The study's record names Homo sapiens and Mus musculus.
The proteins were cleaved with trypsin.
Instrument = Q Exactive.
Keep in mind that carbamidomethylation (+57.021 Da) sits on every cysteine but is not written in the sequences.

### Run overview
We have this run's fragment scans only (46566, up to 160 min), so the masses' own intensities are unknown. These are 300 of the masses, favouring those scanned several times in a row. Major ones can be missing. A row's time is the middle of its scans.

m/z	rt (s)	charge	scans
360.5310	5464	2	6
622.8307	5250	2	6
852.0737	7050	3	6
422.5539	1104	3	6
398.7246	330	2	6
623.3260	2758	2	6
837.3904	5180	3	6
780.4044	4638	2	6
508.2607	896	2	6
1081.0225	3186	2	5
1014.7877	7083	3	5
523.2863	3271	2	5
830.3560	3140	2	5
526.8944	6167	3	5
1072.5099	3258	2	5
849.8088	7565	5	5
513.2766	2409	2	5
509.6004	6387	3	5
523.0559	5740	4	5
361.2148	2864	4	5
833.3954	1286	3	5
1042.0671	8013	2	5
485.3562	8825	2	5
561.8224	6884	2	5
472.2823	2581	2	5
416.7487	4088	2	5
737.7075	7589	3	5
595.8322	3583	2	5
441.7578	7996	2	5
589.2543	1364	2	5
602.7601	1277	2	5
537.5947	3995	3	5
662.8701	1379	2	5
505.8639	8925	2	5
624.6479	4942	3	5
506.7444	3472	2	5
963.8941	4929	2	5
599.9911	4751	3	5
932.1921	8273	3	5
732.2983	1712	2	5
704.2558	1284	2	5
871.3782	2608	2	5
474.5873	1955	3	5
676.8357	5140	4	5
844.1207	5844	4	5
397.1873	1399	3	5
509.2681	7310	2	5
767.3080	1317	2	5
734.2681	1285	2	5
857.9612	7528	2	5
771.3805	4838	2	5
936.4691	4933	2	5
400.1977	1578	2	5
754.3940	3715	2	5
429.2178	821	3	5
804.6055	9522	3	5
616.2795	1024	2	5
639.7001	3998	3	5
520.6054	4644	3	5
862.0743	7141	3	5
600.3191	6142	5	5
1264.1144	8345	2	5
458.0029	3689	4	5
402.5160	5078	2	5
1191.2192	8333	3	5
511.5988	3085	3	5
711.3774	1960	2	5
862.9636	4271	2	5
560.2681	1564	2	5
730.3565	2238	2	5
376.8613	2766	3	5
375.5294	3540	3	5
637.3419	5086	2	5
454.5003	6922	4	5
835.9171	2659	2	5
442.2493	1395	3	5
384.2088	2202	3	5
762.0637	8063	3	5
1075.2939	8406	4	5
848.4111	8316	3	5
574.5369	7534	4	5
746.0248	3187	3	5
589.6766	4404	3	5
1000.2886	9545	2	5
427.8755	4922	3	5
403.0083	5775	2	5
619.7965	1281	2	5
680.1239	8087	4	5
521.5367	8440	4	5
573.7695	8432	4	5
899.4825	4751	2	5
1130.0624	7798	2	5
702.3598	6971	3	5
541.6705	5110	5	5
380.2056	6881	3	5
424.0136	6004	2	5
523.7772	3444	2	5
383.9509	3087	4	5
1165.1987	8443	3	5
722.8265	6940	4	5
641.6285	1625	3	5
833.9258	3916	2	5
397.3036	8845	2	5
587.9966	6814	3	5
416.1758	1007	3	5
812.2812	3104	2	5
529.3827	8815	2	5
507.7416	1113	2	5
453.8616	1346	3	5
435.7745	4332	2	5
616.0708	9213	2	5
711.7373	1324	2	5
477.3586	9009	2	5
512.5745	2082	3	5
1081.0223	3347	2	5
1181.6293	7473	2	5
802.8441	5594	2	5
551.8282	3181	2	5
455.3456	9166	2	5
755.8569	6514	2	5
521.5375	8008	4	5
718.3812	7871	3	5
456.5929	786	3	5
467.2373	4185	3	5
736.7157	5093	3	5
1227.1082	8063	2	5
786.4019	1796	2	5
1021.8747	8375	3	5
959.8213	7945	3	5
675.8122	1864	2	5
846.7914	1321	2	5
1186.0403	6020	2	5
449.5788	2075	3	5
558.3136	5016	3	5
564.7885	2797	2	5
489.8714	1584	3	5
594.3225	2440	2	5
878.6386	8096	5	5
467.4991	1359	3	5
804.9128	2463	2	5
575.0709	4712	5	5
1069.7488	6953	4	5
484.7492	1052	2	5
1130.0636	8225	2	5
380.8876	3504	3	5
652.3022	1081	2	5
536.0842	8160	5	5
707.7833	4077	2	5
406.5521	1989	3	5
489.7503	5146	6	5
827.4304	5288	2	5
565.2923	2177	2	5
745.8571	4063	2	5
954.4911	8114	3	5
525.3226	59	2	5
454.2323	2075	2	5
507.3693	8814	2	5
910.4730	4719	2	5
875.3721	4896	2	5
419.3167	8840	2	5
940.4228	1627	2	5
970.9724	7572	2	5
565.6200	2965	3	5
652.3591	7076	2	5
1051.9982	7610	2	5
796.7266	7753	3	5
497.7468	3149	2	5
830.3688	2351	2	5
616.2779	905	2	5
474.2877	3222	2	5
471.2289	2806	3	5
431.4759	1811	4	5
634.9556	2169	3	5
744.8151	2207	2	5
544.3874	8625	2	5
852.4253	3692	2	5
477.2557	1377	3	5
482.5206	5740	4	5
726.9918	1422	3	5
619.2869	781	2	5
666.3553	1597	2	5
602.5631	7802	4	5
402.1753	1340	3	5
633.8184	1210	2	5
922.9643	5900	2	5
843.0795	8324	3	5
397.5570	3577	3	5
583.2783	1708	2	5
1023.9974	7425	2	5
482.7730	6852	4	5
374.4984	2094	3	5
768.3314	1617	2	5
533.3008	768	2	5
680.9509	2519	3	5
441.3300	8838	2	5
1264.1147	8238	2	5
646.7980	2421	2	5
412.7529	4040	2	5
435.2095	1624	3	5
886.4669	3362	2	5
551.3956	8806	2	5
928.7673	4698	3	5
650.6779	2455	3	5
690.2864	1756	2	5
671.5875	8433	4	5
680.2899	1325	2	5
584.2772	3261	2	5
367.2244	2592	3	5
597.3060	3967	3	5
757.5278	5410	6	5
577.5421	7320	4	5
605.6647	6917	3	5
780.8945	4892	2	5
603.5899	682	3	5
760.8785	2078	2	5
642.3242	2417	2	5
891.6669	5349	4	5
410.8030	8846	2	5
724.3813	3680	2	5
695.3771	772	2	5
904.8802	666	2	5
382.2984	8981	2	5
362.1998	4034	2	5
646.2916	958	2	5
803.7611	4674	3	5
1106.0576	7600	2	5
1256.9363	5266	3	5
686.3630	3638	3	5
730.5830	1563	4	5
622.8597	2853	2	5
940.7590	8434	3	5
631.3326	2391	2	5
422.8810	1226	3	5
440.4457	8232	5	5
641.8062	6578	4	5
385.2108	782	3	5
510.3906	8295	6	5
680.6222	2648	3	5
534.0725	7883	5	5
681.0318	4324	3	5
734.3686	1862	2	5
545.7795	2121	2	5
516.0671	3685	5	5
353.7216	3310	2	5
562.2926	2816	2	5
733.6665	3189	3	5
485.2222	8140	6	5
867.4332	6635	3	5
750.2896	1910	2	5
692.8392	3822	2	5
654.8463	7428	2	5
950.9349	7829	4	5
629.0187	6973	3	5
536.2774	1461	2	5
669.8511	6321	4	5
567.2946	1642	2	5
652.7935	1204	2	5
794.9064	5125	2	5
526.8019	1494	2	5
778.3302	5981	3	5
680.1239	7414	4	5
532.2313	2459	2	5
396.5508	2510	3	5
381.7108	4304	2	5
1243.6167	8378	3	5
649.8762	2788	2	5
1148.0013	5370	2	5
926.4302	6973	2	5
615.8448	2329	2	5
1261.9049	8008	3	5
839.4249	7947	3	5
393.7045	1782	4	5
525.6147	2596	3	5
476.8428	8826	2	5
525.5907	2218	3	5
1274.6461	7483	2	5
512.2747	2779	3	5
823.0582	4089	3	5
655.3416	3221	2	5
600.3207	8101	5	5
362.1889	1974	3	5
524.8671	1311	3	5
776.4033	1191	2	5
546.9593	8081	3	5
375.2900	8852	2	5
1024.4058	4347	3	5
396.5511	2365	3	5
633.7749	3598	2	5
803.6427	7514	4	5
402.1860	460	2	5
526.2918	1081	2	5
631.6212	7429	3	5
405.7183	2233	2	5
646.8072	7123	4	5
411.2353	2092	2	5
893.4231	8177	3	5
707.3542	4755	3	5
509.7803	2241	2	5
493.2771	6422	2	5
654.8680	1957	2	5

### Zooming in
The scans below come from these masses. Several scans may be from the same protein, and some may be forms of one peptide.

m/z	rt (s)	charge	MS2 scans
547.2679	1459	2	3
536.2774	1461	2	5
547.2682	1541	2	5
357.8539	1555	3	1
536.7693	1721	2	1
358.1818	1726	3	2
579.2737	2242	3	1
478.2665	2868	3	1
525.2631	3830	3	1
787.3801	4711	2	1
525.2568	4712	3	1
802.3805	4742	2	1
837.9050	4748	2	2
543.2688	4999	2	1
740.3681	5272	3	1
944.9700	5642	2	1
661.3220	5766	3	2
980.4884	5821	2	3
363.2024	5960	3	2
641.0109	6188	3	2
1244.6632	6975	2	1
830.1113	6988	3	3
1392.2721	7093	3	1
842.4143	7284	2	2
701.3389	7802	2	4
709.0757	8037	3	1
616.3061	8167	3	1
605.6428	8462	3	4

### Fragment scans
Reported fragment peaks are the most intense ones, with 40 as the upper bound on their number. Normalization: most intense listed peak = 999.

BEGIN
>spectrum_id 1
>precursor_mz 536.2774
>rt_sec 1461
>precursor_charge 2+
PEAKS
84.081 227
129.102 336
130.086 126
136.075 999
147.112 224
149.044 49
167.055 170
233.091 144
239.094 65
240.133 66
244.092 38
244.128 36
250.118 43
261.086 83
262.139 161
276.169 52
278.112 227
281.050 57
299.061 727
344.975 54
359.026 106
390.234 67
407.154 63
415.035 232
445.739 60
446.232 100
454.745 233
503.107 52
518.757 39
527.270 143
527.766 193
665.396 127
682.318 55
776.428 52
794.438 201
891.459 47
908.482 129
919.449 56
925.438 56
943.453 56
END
Best hit: YNEKFKDK [secure]
Source protein: IgM heavy chain variable region (K7TRR2, Mus musculus)
Peak labels: 147.112 -> y1 | 262.139 -> y2 | 390.234 -> y3 | 665.396 -> y5 | 794.438 -> y6 | 908.482 -> y7 | 454.745 -> y7^2+ | 278.112 -> b2 | 407.154 -> b3 | 682.318 -> b5 | 925.438 -> b7 | 129.102 -> y1-H2O | 130.086 -> y1-NH3 | 244.128 -> y2-H2O | 776.428 -> y6-H2O | 891.459 -> y7-NH3 | 445.739 -> y7-H2O^2+ | 446.232 -> y7-NH3^2+ | 261.086 -> b2-NH3 | 250.118 -> a2 | 527.270 -> precursor-H2O^2+ | 527.766 -> precursor-NH3^2+ | 244.092 -> internal-NE | 276.169 -> internal-KF | 84.081 -> imm(K-NH3) | 136.075 -> imm(Y)

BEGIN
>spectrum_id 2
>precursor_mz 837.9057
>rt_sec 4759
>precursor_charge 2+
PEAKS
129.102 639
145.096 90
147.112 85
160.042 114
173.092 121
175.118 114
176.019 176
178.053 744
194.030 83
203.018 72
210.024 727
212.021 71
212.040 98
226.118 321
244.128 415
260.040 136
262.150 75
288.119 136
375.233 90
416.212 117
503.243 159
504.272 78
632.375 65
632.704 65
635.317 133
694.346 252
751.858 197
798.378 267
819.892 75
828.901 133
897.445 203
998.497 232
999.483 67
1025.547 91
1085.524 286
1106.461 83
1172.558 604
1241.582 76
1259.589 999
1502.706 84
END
Best hit: TADKSSSTVYMELSR [secure]
Source protein: IgM heavy chain variable region (K7TRR2, Mus musculus)
Peak labels: 175.118 -> y1 | 262.150 -> y2 | 375.233 -> y3 | 504.272 -> y4 | 635.317 -> y5 | 798.378 -> y6 | 897.445 -> y7 | 998.497 -> y8 | 1085.524 -> y9 | 1172.558 -> y10 | 1259.589 -> y11 | 694.346 -> y12^2+ | 1502.706 -> y13 | 751.858 -> y13^2+ | 173.092 -> b2 | 288.119 -> b3 | 416.212 -> b4 | 503.243 -> b5 | 1241.582 -> y11-H2O | 145.096 -> a2 | 828.901 -> precursor-H2O^2+ | 244.128 -> internal-DK

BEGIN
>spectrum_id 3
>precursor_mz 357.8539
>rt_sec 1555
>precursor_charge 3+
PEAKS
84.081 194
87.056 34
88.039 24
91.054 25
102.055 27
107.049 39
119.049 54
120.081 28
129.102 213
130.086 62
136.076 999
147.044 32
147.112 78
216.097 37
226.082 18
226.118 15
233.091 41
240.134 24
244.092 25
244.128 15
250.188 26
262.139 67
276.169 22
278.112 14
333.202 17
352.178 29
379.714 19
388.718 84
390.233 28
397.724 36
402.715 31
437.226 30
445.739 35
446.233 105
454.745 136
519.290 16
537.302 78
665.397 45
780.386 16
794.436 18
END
The same neutral mass as scan 1, in a different charge state, but 2 min later. Recurring here: scan 1's b2, y1, y2, y3, y5, y6 and y7^2+.
Best hit: YNEKFKDK [secure]
Source protein: IgM heavy chain variable region (K7TRR2, Mus musculus)
Peak labels: 147.112 -> y1 | 262.139 -> y2 | 390.233 -> y3 | 537.302 -> y4 | 665.397 -> y5 | 333.202 -> y5^2+ | 794.436 -> y6 | 397.724 -> y6^2+ | 454.745 -> y7^2+ | 278.112 -> b2 | 129.102 -> y1-H2O | 130.086 -> y1-NH3 | 244.128 -> y2-H2O | 519.290 -> y4-H2O | 388.718 -> y6-H2O^2+ | 445.739 -> y7-H2O^2+ | 446.233 -> y7-NH3^2+ | 352.178 -> precursor-NH3^3+ | 216.097 -> internal-NE-CO | 226.082 -> internal-NE-H2O | 244.092 -> internal-NE | 276.169 -> internal-KF | 84.081 -> imm(K-NH3) | 87.056 -> imm(N) | 88.039 -> imm(D) | 102.055 -> imm(E) | 120.081 -> imm(F) | 136.076 -> imm(Y)

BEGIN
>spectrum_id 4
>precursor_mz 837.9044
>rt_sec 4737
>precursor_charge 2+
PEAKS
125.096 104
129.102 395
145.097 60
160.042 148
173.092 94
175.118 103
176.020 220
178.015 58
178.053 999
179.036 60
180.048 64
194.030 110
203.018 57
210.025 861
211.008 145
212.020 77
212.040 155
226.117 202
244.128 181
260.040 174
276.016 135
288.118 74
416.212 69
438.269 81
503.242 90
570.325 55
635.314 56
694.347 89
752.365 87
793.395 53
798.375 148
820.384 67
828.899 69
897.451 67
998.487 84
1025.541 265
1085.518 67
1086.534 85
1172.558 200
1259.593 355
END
Same precursor as scan 2 and at about the same time. The peaks in common include scan 2's y5, y6, y7, y8, y9, y10, y11 and y12^2+.
Best hit: TADKSSSTVYMELSR [secure]
Source protein: IgM heavy chain variable region (K7TRR2, Mus musculus)
Peak labels: 175.118 -> y1 | 635.314 -> y5 | 798.375 -> y6 | 897.451 -> y7 | 998.487 -> y8 | 1085.518 -> y9 | 1172.558 -> y10 | 1259.593 -> y11 | 694.347 -> y12^2+ | 173.092 -> b2 | 288.118 -> b3 | 416.212 -> b4 | 503.242 -> b5 | 145.097 -> a2 | 828.899 -> precursor-H2O^2+

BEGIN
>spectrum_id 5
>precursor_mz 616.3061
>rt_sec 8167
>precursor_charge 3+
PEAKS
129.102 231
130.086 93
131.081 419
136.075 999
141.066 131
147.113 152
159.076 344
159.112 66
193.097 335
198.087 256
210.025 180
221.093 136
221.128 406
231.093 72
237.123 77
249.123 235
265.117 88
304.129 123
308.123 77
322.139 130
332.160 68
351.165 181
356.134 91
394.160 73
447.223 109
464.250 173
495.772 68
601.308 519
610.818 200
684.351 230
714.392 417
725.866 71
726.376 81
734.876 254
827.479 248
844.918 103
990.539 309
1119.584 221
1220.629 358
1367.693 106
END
Best hit: ASGYTFTEYIIHW[Dioxidation]VK [probable]
Source protein: IgM heavy chain variable region (K7TRR2, Mus musculus)
Peak labels: 147.113 -> y1 | 464.250 -> y3 | 601.308 -> y4 | 714.392 -> y5 | 827.479 -> y6 | 990.539 -> y7 | 495.772 -> y7^2+ | 1119.584 -> y8 | 1220.629 -> y9 | 610.818 -> y9^2+ | 1367.693 -> y10 | 684.351 -> y10^2+ | 734.876 -> y11^2+ | 844.918 -> y13^2+ | 159.076 -> b2 | 129.102 -> y1-H2O | 130.086 -> y1-NH3 | 447.223 -> y3-NH3 | 725.866 -> y11-H2O^2+ | 141.066 -> b2-H2O | 198.087 -> b3-H2O | 131.081 -> a2 | 193.097 -> internal-GY-CO | 221.093 -> internal-GY | 221.128 -> internal-TF-CO | 237.123 -> internal-YT-CO | 249.123 -> internal-TF | 265.117 -> internal-YT | 304.129 -> internal-GYT-H2O | 308.123 -> internal-SGY | 322.139 -> internal-GYT | 356.134 -> internal-HW[Dioxidation] | 394.160 -> internal-TEY | 136.075 -> imm(Y)

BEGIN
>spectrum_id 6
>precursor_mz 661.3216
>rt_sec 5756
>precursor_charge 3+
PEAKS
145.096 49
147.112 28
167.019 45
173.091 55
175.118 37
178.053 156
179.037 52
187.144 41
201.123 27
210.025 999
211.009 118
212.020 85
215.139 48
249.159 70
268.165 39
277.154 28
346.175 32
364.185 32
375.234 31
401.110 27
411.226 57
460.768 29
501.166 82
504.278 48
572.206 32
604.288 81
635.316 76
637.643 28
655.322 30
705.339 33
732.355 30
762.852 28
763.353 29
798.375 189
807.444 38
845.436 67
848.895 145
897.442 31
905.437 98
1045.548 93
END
Compared with scan 2, the neutral mass is about 307.15 Da heavier. Shared peaks include scan 2's y1, y3, y4, y5 and y6. Shifted by that mass, divided by the ion's charge: scan 2's y13^2+ to 905.437 (y16^2+ here).
Best hit: ATLTADKSSSTVYMELSR, carrying a sodium ion in place of a proton (+21.982 Da) at an undetermined site [probable]
Source protein: IgM heavy chain variable region (K7TRR2, Mus musculus)
Peak labels: 175.118 -> y1 | 375.234 -> y3 | 504.278 -> y4 | 635.316 -> y5 | 798.375 -> y6 | 762.852 -> y13^2+ | 848.895 -> y15^2+ | 905.437 -> y16^2+ | 637.643 -> y17^3+ | 173.091 -> b2 | 268.165 -> b3-H2O | 145.096 -> a2 | 655.322 -> precursor-H2O^3+ | 346.175 -> internal-TVY-H2O | 364.185 -> internal-TVY | 763.353 -> y13^2+ M+1

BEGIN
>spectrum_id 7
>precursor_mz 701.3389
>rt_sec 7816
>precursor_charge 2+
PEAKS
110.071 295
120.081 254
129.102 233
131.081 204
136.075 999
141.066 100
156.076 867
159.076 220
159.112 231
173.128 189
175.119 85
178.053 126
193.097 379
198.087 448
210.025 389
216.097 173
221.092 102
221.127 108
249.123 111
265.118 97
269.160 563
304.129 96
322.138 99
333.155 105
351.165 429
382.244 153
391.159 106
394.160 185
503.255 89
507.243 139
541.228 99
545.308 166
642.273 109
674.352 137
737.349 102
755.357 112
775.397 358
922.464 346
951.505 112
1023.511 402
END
Against scan 5, this peptide measures about 445.23 Da lighter. The peaks in common include that scan's b2. Shifted by that mass: scan 5's y4 to 156.076 (y1 here), y5 to 269.160 (y2 here), y6 to 382.244 (y3 here), y7 to 545.308 (y4 here), y8 to 674.352 (y5 here).
Best hit: ASGYTFTEYIIH [secure]
Source protein: IgM heavy chain variable region (K7TRR2, Mus musculus)
Peak labels: 156.076 -> y1 | 269.160 -> y2 | 382.244 -> y3 | 545.308 -> y4 | 674.352 -> y5 | 775.397 -> y6 | 922.464 -> y7 | 1023.511 -> y8 | 159.076 -> b2 | 216.097 -> b3 | 503.255 -> y8-H2O^2+ | 141.066 -> b2-H2O | 198.087 -> b3-H2O | 131.081 -> a2 | 193.097 -> internal-GY-CO | 221.092 -> internal-GY | 221.127 -> internal-TF-CO | 249.123 -> internal-TF | 265.118 -> internal-YT | 304.129 -> internal-GYT-H2O | 322.138 -> internal-GYT | 394.160 -> internal-TEY | 507.243 -> internal-TEYI | 541.228 -> internal-FTEY | 110.071 -> imm(H) | 120.081 -> imm(F) | 136.075 -> imm(Y)

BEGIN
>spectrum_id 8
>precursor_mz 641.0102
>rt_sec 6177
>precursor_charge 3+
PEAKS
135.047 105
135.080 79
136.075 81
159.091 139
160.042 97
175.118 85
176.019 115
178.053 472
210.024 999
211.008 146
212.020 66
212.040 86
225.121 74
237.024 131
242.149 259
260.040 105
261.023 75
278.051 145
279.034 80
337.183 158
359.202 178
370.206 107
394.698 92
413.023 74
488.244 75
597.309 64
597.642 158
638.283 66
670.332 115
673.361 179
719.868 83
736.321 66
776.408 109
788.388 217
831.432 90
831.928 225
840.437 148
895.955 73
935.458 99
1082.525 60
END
Best hit: IQQLVKEFFN[Deamidated]GKEPSR [secure]
Source protein: Endoplasmic reticulum chaperone BiP (HSPA5, P11021, Homo sapiens)
Peak labels: 175.118 -> y1 | 359.202 -> y3 | 488.244 -> y4 | 673.361 -> y6 | 337.183 -> y6^2+ | 788.388 -> y7 | 394.698 -> y7^2+ | 935.458 -> y8 | 1082.525 -> y9 | 670.332 -> y11^2+ | 719.868 -> y12^2+ | 776.408 -> y13^2+ | 840.437 -> y14^2+ | 242.149 -> b2 | 370.206 -> b3 | 831.432 -> y14-H2O^2+ | 831.928 -> y14-NH3^2+ | 895.955 -> y15-NH3^2+ | 225.121 -> b2-NH3

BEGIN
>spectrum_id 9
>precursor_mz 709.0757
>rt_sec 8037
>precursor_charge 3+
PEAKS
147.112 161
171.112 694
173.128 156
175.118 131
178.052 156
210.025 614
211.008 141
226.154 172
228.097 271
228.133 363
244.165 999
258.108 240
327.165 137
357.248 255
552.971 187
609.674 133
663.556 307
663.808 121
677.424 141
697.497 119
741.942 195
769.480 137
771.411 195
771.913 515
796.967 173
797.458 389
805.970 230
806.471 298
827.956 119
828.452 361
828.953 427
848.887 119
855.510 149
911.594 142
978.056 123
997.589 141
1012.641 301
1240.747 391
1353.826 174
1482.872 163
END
Best hit: no reliable match

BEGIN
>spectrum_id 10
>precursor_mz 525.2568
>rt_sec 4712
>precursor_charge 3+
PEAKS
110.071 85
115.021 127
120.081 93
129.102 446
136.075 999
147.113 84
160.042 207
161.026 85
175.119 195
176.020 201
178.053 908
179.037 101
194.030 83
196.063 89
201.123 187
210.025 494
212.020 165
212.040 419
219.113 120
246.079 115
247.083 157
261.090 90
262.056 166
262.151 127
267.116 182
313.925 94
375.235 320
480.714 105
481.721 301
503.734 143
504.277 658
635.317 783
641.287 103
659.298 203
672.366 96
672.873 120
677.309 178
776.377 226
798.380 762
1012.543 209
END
Compared with scan 4, this peptide measures about 101.05 Da lighter. Shared peaks include that scan's y1, y5 and y6.
Best hit: ADKSSSTVYMELSR [secure]
Source protein: IgM heavy chain variable region (K7TRR2, Mus musculus)
Peak labels: 175.119 -> y1 | 262.151 -> y2 | 375.235 -> y3 | 504.277 -> y4 | 635.317 -> y5 | 798.380 -> y6 | 677.309 -> b7 | 776.377 -> b8 | 659.298 -> b7-H2O | 201.123 -> internal-TV | 261.090 -> internal-ME | 136.075 -> imm(Y)

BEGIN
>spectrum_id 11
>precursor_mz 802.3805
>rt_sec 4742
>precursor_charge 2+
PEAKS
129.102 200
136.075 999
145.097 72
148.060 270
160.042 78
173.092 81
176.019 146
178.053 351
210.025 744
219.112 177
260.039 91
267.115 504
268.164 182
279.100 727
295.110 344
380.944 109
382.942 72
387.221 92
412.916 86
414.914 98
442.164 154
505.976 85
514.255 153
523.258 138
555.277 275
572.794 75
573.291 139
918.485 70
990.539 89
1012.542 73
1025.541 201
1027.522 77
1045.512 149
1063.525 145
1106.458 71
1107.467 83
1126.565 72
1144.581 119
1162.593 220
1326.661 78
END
Best hit: ATLTADKSSSTVYME [secure]
Source protein: IgM heavy chain variable region (K7TRR2, Mus musculus)
Peak labels: 148.060 -> y1 | 279.100 -> y2 | 442.164 -> y3 | 173.092 -> b2 | 387.221 -> b4 | 573.291 -> b6 | 1063.525 -> b11 | 1162.593 -> b12 | 268.164 -> b3-H2O | 555.277 -> b6-H2O | 1045.512 -> b11-H2O | 523.258 -> b11-H2O^2+ | 1144.581 -> b12-H2O | 572.794 -> b12-H2O^2+ | 145.097 -> a2 | 267.115 -> internal-YM-CO | 295.110 -> internal-YM | 136.075 -> imm(Y)

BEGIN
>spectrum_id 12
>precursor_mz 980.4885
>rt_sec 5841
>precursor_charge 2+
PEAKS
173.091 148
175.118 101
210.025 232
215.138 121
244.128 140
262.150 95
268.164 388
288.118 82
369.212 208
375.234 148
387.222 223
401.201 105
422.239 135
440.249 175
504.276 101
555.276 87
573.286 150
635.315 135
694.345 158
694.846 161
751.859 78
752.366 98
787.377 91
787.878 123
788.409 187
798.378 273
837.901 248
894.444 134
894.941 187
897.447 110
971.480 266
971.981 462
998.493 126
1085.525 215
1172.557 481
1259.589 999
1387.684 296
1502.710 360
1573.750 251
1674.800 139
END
Compared with scan 6, the neutral mass is about 21.98 Da lighter. Shared peaks include that scan's b2, y1, y3, y4, y5 and y6. Shifted by that mass, divided by the ion's charge: that scan's y13^2+ to 751.859, y15^2+ to 837.901, y16^2+ to 894.444.
Best hit: ATLTADKSSSTVYMELSR [secure]
Source protein: IgM heavy chain variable region (K7TRR2, Mus musculus)
Peak labels: 175.118 -> y1 | 262.150 -> y2 | 375.234 -> y3 | 504.276 -> y4 | 635.315 -> y5 | 798.378 -> y6 | 897.447 -> y7 | 998.493 -> y8 | 1085.525 -> y9 | 1172.557 -> y10 | 1259.589 -> y11 | 1387.684 -> y12 | 694.345 -> y12^2+ | 1502.710 -> y13 | 751.859 -> y13^2+ | 1573.750 -> y14 | 787.377 -> y14^2+ | 1674.800 -> y15 | 837.901 -> y15^2+ | 894.444 -> y16^2+ | 173.091 -> b2 | 387.222 -> b4 | 573.286 -> b6 | 788.409 -> b8 | 268.164 -> b3-H2O | 369.212 -> b4-H2O | 440.249 -> b5-H2O | 555.276 -> b6-H2O | 971.480 -> precursor-H2O^2+ | 971.981 -> precursor-NH3^2+ | 215.138 -> internal-TL | 244.128 -> internal-DK | 288.118 -> internal-TAD | 401.201 -> internal-LTAD | 694.846 -> y12^2+ M+1 | 752.366 -> y13^2+ M+1 | 787.878 -> y14^2+ M+1 | 894.941 -> y16^2+ M+1

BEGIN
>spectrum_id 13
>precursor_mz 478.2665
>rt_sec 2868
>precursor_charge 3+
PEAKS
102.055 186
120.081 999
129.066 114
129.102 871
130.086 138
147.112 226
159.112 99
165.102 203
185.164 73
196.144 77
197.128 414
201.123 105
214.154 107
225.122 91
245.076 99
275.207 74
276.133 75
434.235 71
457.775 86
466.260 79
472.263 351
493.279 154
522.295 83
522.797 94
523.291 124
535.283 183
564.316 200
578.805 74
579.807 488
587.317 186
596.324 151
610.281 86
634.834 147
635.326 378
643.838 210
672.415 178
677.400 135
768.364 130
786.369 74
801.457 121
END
Best hit: QIEQEKLASMKK [secure]
Source protein: Serine/arginine repetitive matrix protein 1 (SRRM1, Q8IYB3, Homo sapiens)
Peak labels: 147.112 -> y1 | 275.207 -> y2 | 493.279 -> y4 | 564.316 -> y5 | 677.400 -> y6 | 596.324 -> y10^2+ | 643.838 -> b11^2+ | 129.102 -> y1-H2O | 130.086 -> y1-NH3 | 522.797 -> y9-H2O^2+ | 523.291 -> y9-NH3^2+ | 587.317 -> y10-H2O^2+ | 225.122 -> b2-NH3 | 610.281 -> b5-H2O | 634.834 -> b11-H2O^2+ | 635.326 -> b11-NH3^2+ | 214.154 -> a2 | 472.263 -> precursor-H2O^3+ | 102.055 -> imm(E)

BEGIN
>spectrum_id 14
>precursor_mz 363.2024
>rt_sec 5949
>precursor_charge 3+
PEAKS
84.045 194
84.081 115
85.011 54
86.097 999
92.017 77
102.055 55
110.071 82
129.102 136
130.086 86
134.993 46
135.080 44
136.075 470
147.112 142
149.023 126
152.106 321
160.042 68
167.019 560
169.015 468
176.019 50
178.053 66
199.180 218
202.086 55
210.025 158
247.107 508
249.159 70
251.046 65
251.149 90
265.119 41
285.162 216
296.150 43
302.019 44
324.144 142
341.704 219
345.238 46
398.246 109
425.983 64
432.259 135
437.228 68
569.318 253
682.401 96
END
Best hit: EYIIHWVK [secure]
Source protein: IgM heavy chain variable region (K7TRR2, Mus musculus)
Peak labels: 147.112 -> y1 | 432.259 -> y3 | 569.318 -> y4 | 285.162 -> y4^2+ | 682.401 -> y5 | 341.704 -> y5^2+ | 398.246 -> y6^2+ | 129.102 -> y1-H2O | 130.086 -> y1-NH3 | 102.055 -> a1 | 265.119 -> a2 | 251.149 -> internal-IH | 296.150 -> internal-HW-CO | 324.144 -> internal-HW | 437.228 -> internal-IHW | 84.045 -> imm(E-H2O) | 84.081 -> imm(K-NH3) | 86.097 -> imm(L/I) | 110.071 -> imm(H) | 136.075 -> imm(Y)

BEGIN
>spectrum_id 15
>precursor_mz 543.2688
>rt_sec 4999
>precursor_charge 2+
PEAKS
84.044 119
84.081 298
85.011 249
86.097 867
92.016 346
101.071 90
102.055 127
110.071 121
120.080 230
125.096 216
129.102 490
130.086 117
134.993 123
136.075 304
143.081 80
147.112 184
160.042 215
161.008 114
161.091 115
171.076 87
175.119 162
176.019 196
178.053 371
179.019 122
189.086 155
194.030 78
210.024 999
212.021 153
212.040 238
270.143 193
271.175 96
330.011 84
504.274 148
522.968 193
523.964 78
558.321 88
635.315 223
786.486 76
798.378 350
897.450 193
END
Compared with scan 10, this peptide measures about 488.23 Da lighter. Shared peaks include that scan's y1, y4, y5 and y6. Moved by the same mass: that scan's b7 to 189.086 (b2 here).
Best hit: STVYMELSR [secure]
Source protein: IgM heavy chain variable region (K7TRR2, Mus musculus)
Peak labels: 175.119 -> y1 | 504.274 -> y4 | 635.315 -> y5 | 798.378 -> y6 | 897.450 -> y7 | 189.086 -> b2 | 171.076 -> b2-H2O | 270.143 -> b3-H2O | 161.091 -> a2 | 84.044 -> imm(E-H2O) | 86.097 -> imm(L/I) | 102.055 -> imm(E) | 136.075 -> imm(Y)

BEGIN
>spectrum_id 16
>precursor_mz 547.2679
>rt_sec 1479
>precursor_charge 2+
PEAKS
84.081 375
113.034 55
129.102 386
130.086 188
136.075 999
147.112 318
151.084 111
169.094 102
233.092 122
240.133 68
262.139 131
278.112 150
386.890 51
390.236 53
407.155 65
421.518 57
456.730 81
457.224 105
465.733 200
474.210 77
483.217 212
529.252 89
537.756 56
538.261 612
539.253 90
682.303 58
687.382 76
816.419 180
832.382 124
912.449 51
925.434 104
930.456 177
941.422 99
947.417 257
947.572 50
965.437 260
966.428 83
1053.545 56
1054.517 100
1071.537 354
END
Best hit: not identified

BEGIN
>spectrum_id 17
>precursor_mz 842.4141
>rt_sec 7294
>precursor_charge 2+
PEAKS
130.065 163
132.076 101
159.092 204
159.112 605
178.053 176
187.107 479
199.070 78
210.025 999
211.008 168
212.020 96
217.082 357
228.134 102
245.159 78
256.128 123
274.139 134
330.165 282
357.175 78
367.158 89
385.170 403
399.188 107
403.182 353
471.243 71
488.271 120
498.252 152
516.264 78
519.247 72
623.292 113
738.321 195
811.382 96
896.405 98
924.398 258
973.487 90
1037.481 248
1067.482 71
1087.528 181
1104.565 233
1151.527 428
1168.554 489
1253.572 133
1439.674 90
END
Best hit: no peptide assigned

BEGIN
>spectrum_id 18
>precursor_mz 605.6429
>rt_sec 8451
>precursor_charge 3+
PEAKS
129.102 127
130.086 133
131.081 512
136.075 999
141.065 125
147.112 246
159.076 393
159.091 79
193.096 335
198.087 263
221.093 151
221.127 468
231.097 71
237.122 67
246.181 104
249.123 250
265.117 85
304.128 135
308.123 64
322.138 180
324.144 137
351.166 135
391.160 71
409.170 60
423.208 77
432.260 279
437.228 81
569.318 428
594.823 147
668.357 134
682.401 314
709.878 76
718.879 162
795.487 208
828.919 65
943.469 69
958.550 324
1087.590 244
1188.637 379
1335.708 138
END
Compared with scan 5, this peptide measures about 31.99 Da lighter. Shared peaks include that scan's b2 and y1. Shifted by that mass: that scan's y3 to 432.260, y4 to 569.318, y5 to 682.401, y6 to 795.487, y7 to 958.550.
Best hit: ASGYTFTEYIIHWVK [secure]
Source protein: IgM heavy chain variable region (K7TRR2, Mus musculus)
Peak labels: 147.112 -> y1 | 246.181 -> y2 | 432.260 -> y3 | 569.318 -> y4 | 682.401 -> y5 | 795.487 -> y6 | 958.550 -> y7 | 1087.590 -> y8 | 1188.637 -> y9 | 594.823 -> y9^2+ | 1335.708 -> y10 | 668.357 -> y10^2+ | 718.879 -> y11^2+ | 828.919 -> y13^2+ | 159.076 -> b2 | 129.102 -> y1-H2O | 130.086 -> y1-NH3 | 709.878 -> y11-H2O^2+ | 141.065 -> b2-H2O | 198.087 -> b3-H2O | 131.081 -> a2 | 193.096 -> internal-GY-CO | 221.093 -> internal-GY | 221.127 -> internal-TF-CO | 231.097 -> internal-TE | 237.122 -> internal-YT-CO | 249.123 -> internal-TF | 265.117 -> internal-YT | 304.128 -> internal-GYT-H2O | 308.123 -> internal-SGY | 322.138 -> internal-GYT | 324.144 -> internal-HW | 409.170 -> internal-SGYT | 437.228 -> internal-IHW | 136.075 -> imm(Y) | 159.091 -> imm(W)

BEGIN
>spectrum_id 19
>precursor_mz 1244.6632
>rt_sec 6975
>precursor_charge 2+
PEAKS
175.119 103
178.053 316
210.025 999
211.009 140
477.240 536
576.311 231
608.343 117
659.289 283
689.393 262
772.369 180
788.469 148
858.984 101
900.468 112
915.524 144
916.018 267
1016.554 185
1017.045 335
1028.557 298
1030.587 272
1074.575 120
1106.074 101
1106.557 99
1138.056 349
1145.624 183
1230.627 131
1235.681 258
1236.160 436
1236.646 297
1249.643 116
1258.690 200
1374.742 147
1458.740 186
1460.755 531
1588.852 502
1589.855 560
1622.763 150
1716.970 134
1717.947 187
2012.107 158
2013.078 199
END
Best hit: VLEDSDLKKSDIDEIVLVGGSTR [secure]
Source protein: Endoplasmic reticulum chaperone BiP (HSPA5, P11021, Homo sapiens)
Peak labels: 175.119 -> y1 | 477.240 -> y5 | 576.311 -> y6 | 689.393 -> y7 | 788.469 -> y8 | 1030.587 -> y10 | 1145.624 -> y11 | 1258.690 -> y12 | 1460.755 -> y14 | 1588.852 -> y15 | 1716.970 -> y16 | 858.984 -> y16^2+ | 915.524 -> y17^2+ | 1016.554 -> y19^2+ | 659.289 -> b6 | 772.369 -> b7 | 900.468 -> b8 | 1028.557 -> b9 | 1230.627 -> b11 | 1458.740 -> b13 | 2012.107 -> b18 | 1236.160 -> precursor-NH3^2+ | 916.018 -> y17^2+ M+1 | 1589.855 -> y15 M+1

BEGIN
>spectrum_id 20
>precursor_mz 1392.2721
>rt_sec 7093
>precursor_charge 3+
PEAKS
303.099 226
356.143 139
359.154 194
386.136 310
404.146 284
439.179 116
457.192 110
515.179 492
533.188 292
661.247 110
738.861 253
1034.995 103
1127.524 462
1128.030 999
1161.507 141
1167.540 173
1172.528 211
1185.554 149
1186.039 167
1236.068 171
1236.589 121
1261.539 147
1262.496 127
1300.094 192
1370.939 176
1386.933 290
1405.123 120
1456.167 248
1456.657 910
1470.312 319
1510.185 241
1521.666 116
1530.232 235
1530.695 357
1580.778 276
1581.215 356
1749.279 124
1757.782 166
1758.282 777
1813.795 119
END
Best hit: [Acetyl]-METEQPEETFPNTETNGEFGERPAEDMEEEQAFKR [uncertain]
Source protein: Heterogeneous nuclear ribonucleoprotein K (Hnrnpk, Q3U6X2, Mus musculus), if the peptide is right
Peak labels: 1167.540 -> y9 | 303.099 -> b2 | 404.146 -> b3 | 533.188 -> b4 | 661.247 -> b5 | 386.136 -> b3-H2O | 515.179 -> b4-H2O | 356.143 -> internal-PEE | 359.154 -> internal-TEQ | 457.192 -> internal-PEET

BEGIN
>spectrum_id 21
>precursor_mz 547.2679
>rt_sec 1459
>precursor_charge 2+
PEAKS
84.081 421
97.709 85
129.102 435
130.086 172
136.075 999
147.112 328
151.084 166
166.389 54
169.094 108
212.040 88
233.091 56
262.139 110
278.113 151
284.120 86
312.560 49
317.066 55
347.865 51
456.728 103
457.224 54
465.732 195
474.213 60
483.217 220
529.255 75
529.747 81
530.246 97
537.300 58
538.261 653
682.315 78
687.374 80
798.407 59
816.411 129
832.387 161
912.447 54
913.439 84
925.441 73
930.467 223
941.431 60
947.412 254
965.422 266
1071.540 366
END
Compared with scan 1, this peptide measures about 21.98 Da heavier. Shared peaks include scan 1's b2, y1 and y2. Shifted by that mass, divided by the ion's charge: scan 1's b7 to 947.412, y6 to 816.411, y7 to 930.467, y7^2+ to 465.732.
Best hit: YNEKFKDK with a sodium ion in place of a proton (+21.982 Da); the site is not settled [probable]
Source protein: IgM heavy chain variable region (K7TRR2, Mus musculus)
Peak labels: 147.112 -> y1 | 262.139 -> y2 | 537.300 -> y4 | 816.411 -> y6 | 930.467 -> y7 | 465.732 -> y7^2+ | 278.113 -> b2 | 832.387 -> b6 | 947.412 -> b7 | 474.213 -> b7^2+ | 129.102 -> y1-H2O | 130.086 -> y1-NH3 | 798.407 -> y6-H2O | 912.447 -> y7-H2O | 913.439 -> y7-NH3 | 456.728 -> y7-H2O^2+ | 457.224 -> y7-NH3^2+ | 538.261 -> precursor-H2O^2+ | 84.081 -> imm(K-NH3) | 136.075 -> imm(Y)

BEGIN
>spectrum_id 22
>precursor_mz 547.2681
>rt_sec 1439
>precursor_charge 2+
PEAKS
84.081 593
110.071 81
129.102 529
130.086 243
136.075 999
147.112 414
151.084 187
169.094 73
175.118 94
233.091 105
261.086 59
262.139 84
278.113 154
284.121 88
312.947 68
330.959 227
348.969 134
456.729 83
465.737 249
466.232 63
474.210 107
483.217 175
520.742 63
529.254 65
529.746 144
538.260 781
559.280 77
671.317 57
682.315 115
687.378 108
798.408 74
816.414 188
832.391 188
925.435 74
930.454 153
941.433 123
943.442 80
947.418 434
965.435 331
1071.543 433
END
The same precursor as scan 21 and at about the same time. A modification may sit on another residue here, which would move the fragments between the two sites. Recurring here: that scan's b2, b7, b7^2+, y1, y6, y7 and y7^2+.
Best hit: YNEKFKDK and a sodium ion in place of a proton (+21.982 Da), position not fixed by the fragments [probable]
Source protein: IgM heavy chain variable region (K7TRR2, Mus musculus)
Peak labels: 147.112 -> y1 | 284.121 -> y2 | 559.280 -> y4 | 687.378 -> y5 | 816.414 -> y6 | 930.454 -> y7 | 465.737 -> y7^2+ | 278.113 -> b2 | 682.315 -> b5 | 947.418 -> b7 | 474.210 -> b7^2+ | 129.102 -> y1-H2O | 130.086 -> y1-NH3 | 798.408 -> y6-H2O | 456.729 -> y7-H2O^2+ | 261.086 -> b2-NH3 | 538.260 -> precursor-H2O^2+ | 84.081 -> imm(K-NH3) | 136.075 -> imm(Y)

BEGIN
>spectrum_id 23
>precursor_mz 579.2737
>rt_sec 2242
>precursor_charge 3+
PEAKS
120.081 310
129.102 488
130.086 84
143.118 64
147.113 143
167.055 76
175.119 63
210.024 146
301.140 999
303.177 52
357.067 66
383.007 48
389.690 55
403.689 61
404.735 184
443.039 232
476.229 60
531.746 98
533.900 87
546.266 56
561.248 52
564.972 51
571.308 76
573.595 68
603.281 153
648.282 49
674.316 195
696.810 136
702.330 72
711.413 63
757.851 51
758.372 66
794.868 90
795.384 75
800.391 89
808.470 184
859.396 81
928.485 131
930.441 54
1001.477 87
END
Best hit: FGQGAHHAAGQAGNEAGR [secure]
Source protein: Suprabasin (SBSN, Q6UWP8, Homo sapiens)
Peak labels: 175.119 -> y1 | 303.177 -> y3 | 546.266 -> y5 | 603.281 -> y6 | 674.316 -> y7 | 859.396 -> y9 | 930.441 -> y10 | 1001.477 -> y11 | 702.330 -> y15^2+ | 794.868 -> y17^2+ | 403.689 -> b8^2+ | 531.746 -> b11^2+ | 561.248 -> y12-NH3^2+ | 757.851 -> y16-NH3^2+ | 573.595 -> precursor-NH3^3+ | 120.081 -> imm(F)
Probable co-eluting peptide: AVAREESGKPGAHVTVK (3+), giving 147.113 -> y1 | 711.413 -> y7 | 800.391 -> b8 | 808.470 -> y8 | 928.485 -> b9

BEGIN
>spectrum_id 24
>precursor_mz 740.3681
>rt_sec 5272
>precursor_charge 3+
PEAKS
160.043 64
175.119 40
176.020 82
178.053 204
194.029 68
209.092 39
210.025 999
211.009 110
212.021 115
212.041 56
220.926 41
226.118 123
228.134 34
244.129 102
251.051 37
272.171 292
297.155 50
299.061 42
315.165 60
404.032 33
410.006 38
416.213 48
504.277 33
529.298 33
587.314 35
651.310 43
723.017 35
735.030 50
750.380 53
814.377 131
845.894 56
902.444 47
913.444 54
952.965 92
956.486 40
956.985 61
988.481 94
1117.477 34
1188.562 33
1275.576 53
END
Best hit: DKATLTADKSSSTVYM[Oxidation]ELSR [secure]
Source protein: IgM heavy chain variable region (K7TRR2, Mus musculus)
Peak labels: 175.119 -> y1 | 504.277 -> y4 | 651.310 -> y5 | 814.377 -> y6 | 913.444 -> y7 | 1188.562 -> y10 | 1275.576 -> y11 | 845.894 -> y15^2+ | 902.444 -> y16^2+ | 952.965 -> y17^2+ | 988.481 -> y18^2+ | 244.129 -> b2 | 315.165 -> b3 | 416.213 -> b4 | 529.298 -> b5 | 587.314 -> y5-CH4SO | 750.380 -> y6-CH4SO | 956.486 -> y18-CH4SO^2+ | 226.118 -> b2-H2O | 297.155 -> b3-H2O | 956.985 -> y18-CH4SO^2+ M+1

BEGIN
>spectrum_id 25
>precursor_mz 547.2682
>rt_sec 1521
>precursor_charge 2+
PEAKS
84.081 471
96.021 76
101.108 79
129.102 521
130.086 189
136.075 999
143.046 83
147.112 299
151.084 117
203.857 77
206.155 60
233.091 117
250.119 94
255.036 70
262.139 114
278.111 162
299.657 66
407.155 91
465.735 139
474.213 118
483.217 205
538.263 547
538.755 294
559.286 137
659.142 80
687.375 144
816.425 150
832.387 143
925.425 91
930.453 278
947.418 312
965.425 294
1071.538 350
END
Best hit: unassigned

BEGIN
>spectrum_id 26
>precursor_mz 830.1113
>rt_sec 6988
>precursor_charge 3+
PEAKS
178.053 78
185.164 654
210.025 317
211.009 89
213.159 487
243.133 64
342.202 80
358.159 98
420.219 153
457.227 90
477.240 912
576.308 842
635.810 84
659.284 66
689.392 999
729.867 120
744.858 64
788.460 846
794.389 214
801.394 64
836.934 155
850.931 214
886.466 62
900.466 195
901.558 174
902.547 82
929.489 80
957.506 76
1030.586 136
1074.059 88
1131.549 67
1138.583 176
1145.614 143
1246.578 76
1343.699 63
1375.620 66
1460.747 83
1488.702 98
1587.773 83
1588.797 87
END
Same neutral mass as scan 19, at another charge and at about the same time. The peaks in common include that scan's b8, y5, y6, y7, y8, y10, y11 and y14.
Best hit: VLEDSDLKKSDIDEIVLVGGSTR [secure]
Source protein: Endoplasmic reticulum chaperone BiP (HSPA5, P11021, Homo sapiens)
Peak labels: 420.219 -> y4 | 477.240 -> y5 | 576.308 -> y6 | 689.392 -> y7 | 788.460 -> y8 | 1030.586 -> y10 | 1145.614 -> y11 | 1460.747 -> y14 | 1074.059 -> y20^2+ | 1138.583 -> y21^2+ | 213.159 -> b2 | 342.202 -> b3 | 457.227 -> b4 | 659.284 -> b6 | 900.466 -> b8 | 1343.699 -> b12 | 729.867 -> b13^2+ | 1587.773 -> b14 | 794.389 -> b14^2+ | 850.931 -> b15^2+ | 185.164 -> a2 | 243.133 -> internal-LE | 358.159 -> internal-LED

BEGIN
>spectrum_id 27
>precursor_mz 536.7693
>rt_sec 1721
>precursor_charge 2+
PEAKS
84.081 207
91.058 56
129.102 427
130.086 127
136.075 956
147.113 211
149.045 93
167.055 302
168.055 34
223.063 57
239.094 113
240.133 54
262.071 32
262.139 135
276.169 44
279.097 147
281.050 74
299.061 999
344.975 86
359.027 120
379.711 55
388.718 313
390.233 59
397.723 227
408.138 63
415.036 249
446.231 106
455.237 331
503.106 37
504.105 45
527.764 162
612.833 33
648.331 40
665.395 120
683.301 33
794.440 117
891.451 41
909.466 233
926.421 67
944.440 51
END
Relative to scan 1, the neutral mass is about 0.98 Da heavier. Recurring here: that scan's y1, y2, y3, y5 and y6. Moved by the same mass: that scan's b2 to 279.097, b3 to 408.138, b5 to 683.301, b7 to 926.421, y7 to 909.466.
Best hit: YN[Deamidated]EKFKDK [secure]
Source protein: IgM heavy chain variable region (K7TRR2, Mus musculus)
Peak labels: 147.113 -> y1 | 262.139 -> y2 | 390.233 -> y3 | 665.395 -> y5 | 794.440 -> y6 | 397.723 -> y6^2+ | 909.466 -> y7 | 455.237 -> y7^2+ | 279.097 -> b2 | 408.138 -> b3 | 683.301 -> b5 | 926.421 -> b7 | 129.102 -> y1-H2O | 130.086 -> y1-NH3 | 388.718 -> y6-H2O^2+ | 891.451 -> y7-H2O | 446.231 -> y7-H2O^2+ | 262.071 -> b2-NH3 | 527.764 -> precursor-H2O^2+ | 276.169 -> internal-KF | 84.081 -> imm(K-NH3) | 136.075 -> imm(Y)

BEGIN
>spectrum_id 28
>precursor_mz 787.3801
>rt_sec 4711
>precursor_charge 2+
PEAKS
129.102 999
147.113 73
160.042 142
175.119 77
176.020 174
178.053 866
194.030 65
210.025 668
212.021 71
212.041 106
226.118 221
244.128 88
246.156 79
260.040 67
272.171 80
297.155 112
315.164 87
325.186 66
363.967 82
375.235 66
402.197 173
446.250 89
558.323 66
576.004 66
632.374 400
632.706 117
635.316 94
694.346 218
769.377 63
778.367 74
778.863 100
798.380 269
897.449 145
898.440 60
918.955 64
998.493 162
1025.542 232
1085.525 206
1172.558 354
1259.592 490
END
Same neutral mass as scan 10, in a different charge state and at about the same time. Recurring here: scan 10's y1, y3, y5 and y6.
Best hit: ADKSSSTVYMELSR [secure]
Source protein: IgM heavy chain variable region (K7TRR2, Mus musculus)
Peak labels: 175.119 -> y1 | 375.235 -> y3 | 635.316 -> y5 | 798.380 -> y6 | 897.449 -> y7 | 998.493 -> y8 | 1085.525 -> y9 | 1172.558 -> y10 | 1259.592 -> y11 | 694.346 -> y12^2+ | 315.164 -> b3 | 402.197 -> b4 | 297.155 -> b3-H2O | 778.367 -> precursor-H2O^2+ | 778.863 -> precursor-NH3^2+

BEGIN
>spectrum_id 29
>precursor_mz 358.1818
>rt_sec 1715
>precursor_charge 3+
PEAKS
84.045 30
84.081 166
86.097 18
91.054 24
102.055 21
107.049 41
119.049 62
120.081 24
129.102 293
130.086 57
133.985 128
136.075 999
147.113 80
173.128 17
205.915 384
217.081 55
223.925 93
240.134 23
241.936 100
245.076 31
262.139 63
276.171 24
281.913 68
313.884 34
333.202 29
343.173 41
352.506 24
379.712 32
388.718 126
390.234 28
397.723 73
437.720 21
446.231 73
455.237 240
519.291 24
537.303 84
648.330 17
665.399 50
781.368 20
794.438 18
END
The same neutral mass as scan 27, at another charge and at about the same time. Recurring here: that scan's y1, y2, y3, y5, y6, y6^2+ and y7^2+.
Best hit: YN[Deamidated]EKFKDK [secure]
Source protein: IgM heavy chain variable region (K7TRR2, Mus musculus)
Peak labels: 147.113 -> y1 | 262.139 -> y2 | 390.234 -> y3 | 537.303 -> y4 | 665.399 -> y5 | 333.202 -> y5^2+ | 794.438 -> y6 | 397.723 -> y6^2+ | 455.237 -> y7^2+ | 129.102 -> y1-H2O | 130.086 -> y1-NH3 | 519.291 -> y4-H2O | 388.718 -> y6-H2O^2+ | 446.231 -> y7-H2O^2+ | 352.506 -> precursor-NH3^3+ | 217.081 -> internal-N[Deamidated]E-CO | 245.076 -> internal-N[Deamidated]E | 276.171 -> internal-KF | 84.045 -> imm(E-H2O) | 84.081 -> imm(K-NH3) | 102.055 -> imm(E) | 120.081 -> imm(F) | 136.075 -> imm(Y)

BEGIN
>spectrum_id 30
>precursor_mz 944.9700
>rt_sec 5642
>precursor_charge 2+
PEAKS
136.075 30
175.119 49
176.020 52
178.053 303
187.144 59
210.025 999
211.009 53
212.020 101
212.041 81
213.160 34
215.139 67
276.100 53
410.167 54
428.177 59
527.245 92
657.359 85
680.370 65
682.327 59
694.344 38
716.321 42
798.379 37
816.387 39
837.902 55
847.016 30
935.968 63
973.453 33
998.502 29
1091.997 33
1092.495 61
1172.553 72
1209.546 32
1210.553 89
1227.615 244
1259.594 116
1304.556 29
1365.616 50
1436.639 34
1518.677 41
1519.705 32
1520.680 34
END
Compared with scan 12, this peptide measures about 71.04 Da lighter. The peaks in common include that scan's y1, y6, y8, y10, y11, y12^2+ and y15^2+.
Best hit: TLTADKSSSTVYMELSR [probable]
Source protein: IgM heavy chain variable region (K7TRR2, Mus musculus)
Peak labels: 175.119 -> y1 | 798.379 -> y6 | 998.502 -> y8 | 1172.553 -> y10 | 1259.594 -> y11 | 694.344 -> y12^2+ | 837.902 -> y15^2+ | 215.139 -> b2 | 187.144 -> a2 | 935.968 -> precursor-H2O^2+ | 136.075 -> imm(Y)

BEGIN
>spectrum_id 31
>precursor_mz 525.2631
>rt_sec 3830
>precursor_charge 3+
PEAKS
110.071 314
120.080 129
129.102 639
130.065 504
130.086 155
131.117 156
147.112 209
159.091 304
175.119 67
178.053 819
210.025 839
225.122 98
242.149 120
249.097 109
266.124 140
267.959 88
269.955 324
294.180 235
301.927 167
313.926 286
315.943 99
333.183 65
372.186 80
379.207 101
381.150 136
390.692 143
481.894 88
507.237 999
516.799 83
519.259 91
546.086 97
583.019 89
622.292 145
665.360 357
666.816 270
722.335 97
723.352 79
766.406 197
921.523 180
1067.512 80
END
Best hit: LYCKGADTVIYDR [probable]
Source protein: Phospholipid-transporting ATPase IA (ATP8A1, Q9Y2Q0, Homo sapiens)
Peak labels: 175.119 -> y1 | 665.360 -> y5 | 333.183 -> y5^2+ | 766.406 -> y6 | 722.335 -> y12-NH3^2+ | 519.259 -> precursor-H2O^3+

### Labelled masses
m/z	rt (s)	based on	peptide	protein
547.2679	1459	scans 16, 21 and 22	YNEKFKDK plus a sodium ion in place of a proton (+21.982 Da), site not determined	IgM heavy chain variable region (K7TRR2)
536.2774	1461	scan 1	YNEKFKDK	IgM heavy chain variable region (K7TRR2)
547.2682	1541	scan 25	no label	-
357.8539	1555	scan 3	YNEKFKDK	IgM heavy chain variable region (K7TRR2)
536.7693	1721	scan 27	YN[Deamidated]EKFKDK	IgM heavy chain variable region (K7TRR2)
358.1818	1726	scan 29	YN[Deamidated]EKFKDK	IgM heavy chain variable region (K7TRR2)
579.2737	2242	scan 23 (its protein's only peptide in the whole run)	FGQGAHHAAGQAGNEAGR	SBSN (rests on one peptide)
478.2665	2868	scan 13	QIEQEKLASMKK	SRRM1
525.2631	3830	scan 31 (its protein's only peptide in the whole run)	LYCKGADTVIYDR	ATP8A1 (rests on one peptide)
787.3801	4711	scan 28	ADKSSSTVYMELSR	IgM heavy chain variable region (K7TRR2)
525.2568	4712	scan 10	ADKSSSTVYMELSR	IgM heavy chain variable region (K7TRR2)
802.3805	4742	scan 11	ATLTADKSSSTVYME	IgM heavy chain variable region (K7TRR2)
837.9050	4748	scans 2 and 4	TADKSSSTVYMELSR	IgM heavy chain variable region (K7TRR2)
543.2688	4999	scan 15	STVYMELSR	IgM heavy chain variable region (K7TRR2)
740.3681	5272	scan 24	DKATLTADKSSSTVYM[Oxidation]ELSR	IgM heavy chain variable region (K7TRR2)
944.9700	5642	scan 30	TLTADKSSSTVYMELSR	IgM heavy chain variable region (K7TRR2)
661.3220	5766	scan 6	ATLTADKSSSTVYMELSR plus a sodium ion in place of a proton (+21.982 Da), site not determined	IgM heavy chain variable region (K7TRR2)
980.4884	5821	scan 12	ATLTADKSSSTVYMELSR	IgM heavy chain variable region (K7TRR2)
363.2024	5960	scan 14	EYIIHWVK	IgM heavy chain variable region (K7TRR2)
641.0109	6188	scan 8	IQQLVKEFFN[Deamidated]GKEPSR	HSPA5
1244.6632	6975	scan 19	VLEDSDLKKSDIDEIVLVGGSTR	HSPA5
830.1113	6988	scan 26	VLEDSDLKKSDIDEIVLVGGSTR	HSPA5
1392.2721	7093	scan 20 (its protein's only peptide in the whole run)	[Acetyl]-METEQPEETFPNTETNGEFGERPAEDMEEEQAFKR (uncertain)	Hnrnpk, if the peptide is right (rests on one peptide)
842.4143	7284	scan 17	no label	-
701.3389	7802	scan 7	ASGYTFTEYIIH	IgM heavy chain variable region (K7TRR2)
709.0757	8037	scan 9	no label	-
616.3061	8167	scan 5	ASGYTFTEYIIHW[Dioxidation]VK	IgM heavy chain variable region (K7TRR2)
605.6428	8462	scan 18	ASGYTFTEYIIHWVK	IgM heavy chain variable region (K7TRR2)

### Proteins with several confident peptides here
- Scans 1, 2, 3, 4, 5, 6, 7, 10, 11, 12, 14, 15, 18, 21, 22, 24, 27, 28, 29 and 30: 11 peptides of IgM heavy chain variable region (K7TRR2, Mus musculus). These scans cover residues 10-24 and 46-71 of its 105 residues.
- Scans 8, 19 and 26: 2 peptides of Endoplasmic reticulum chaperone BiP (HSPA5, P11021, Homo sapiens). These scans cover residues 345-367 and 371-386 of its 654 residues.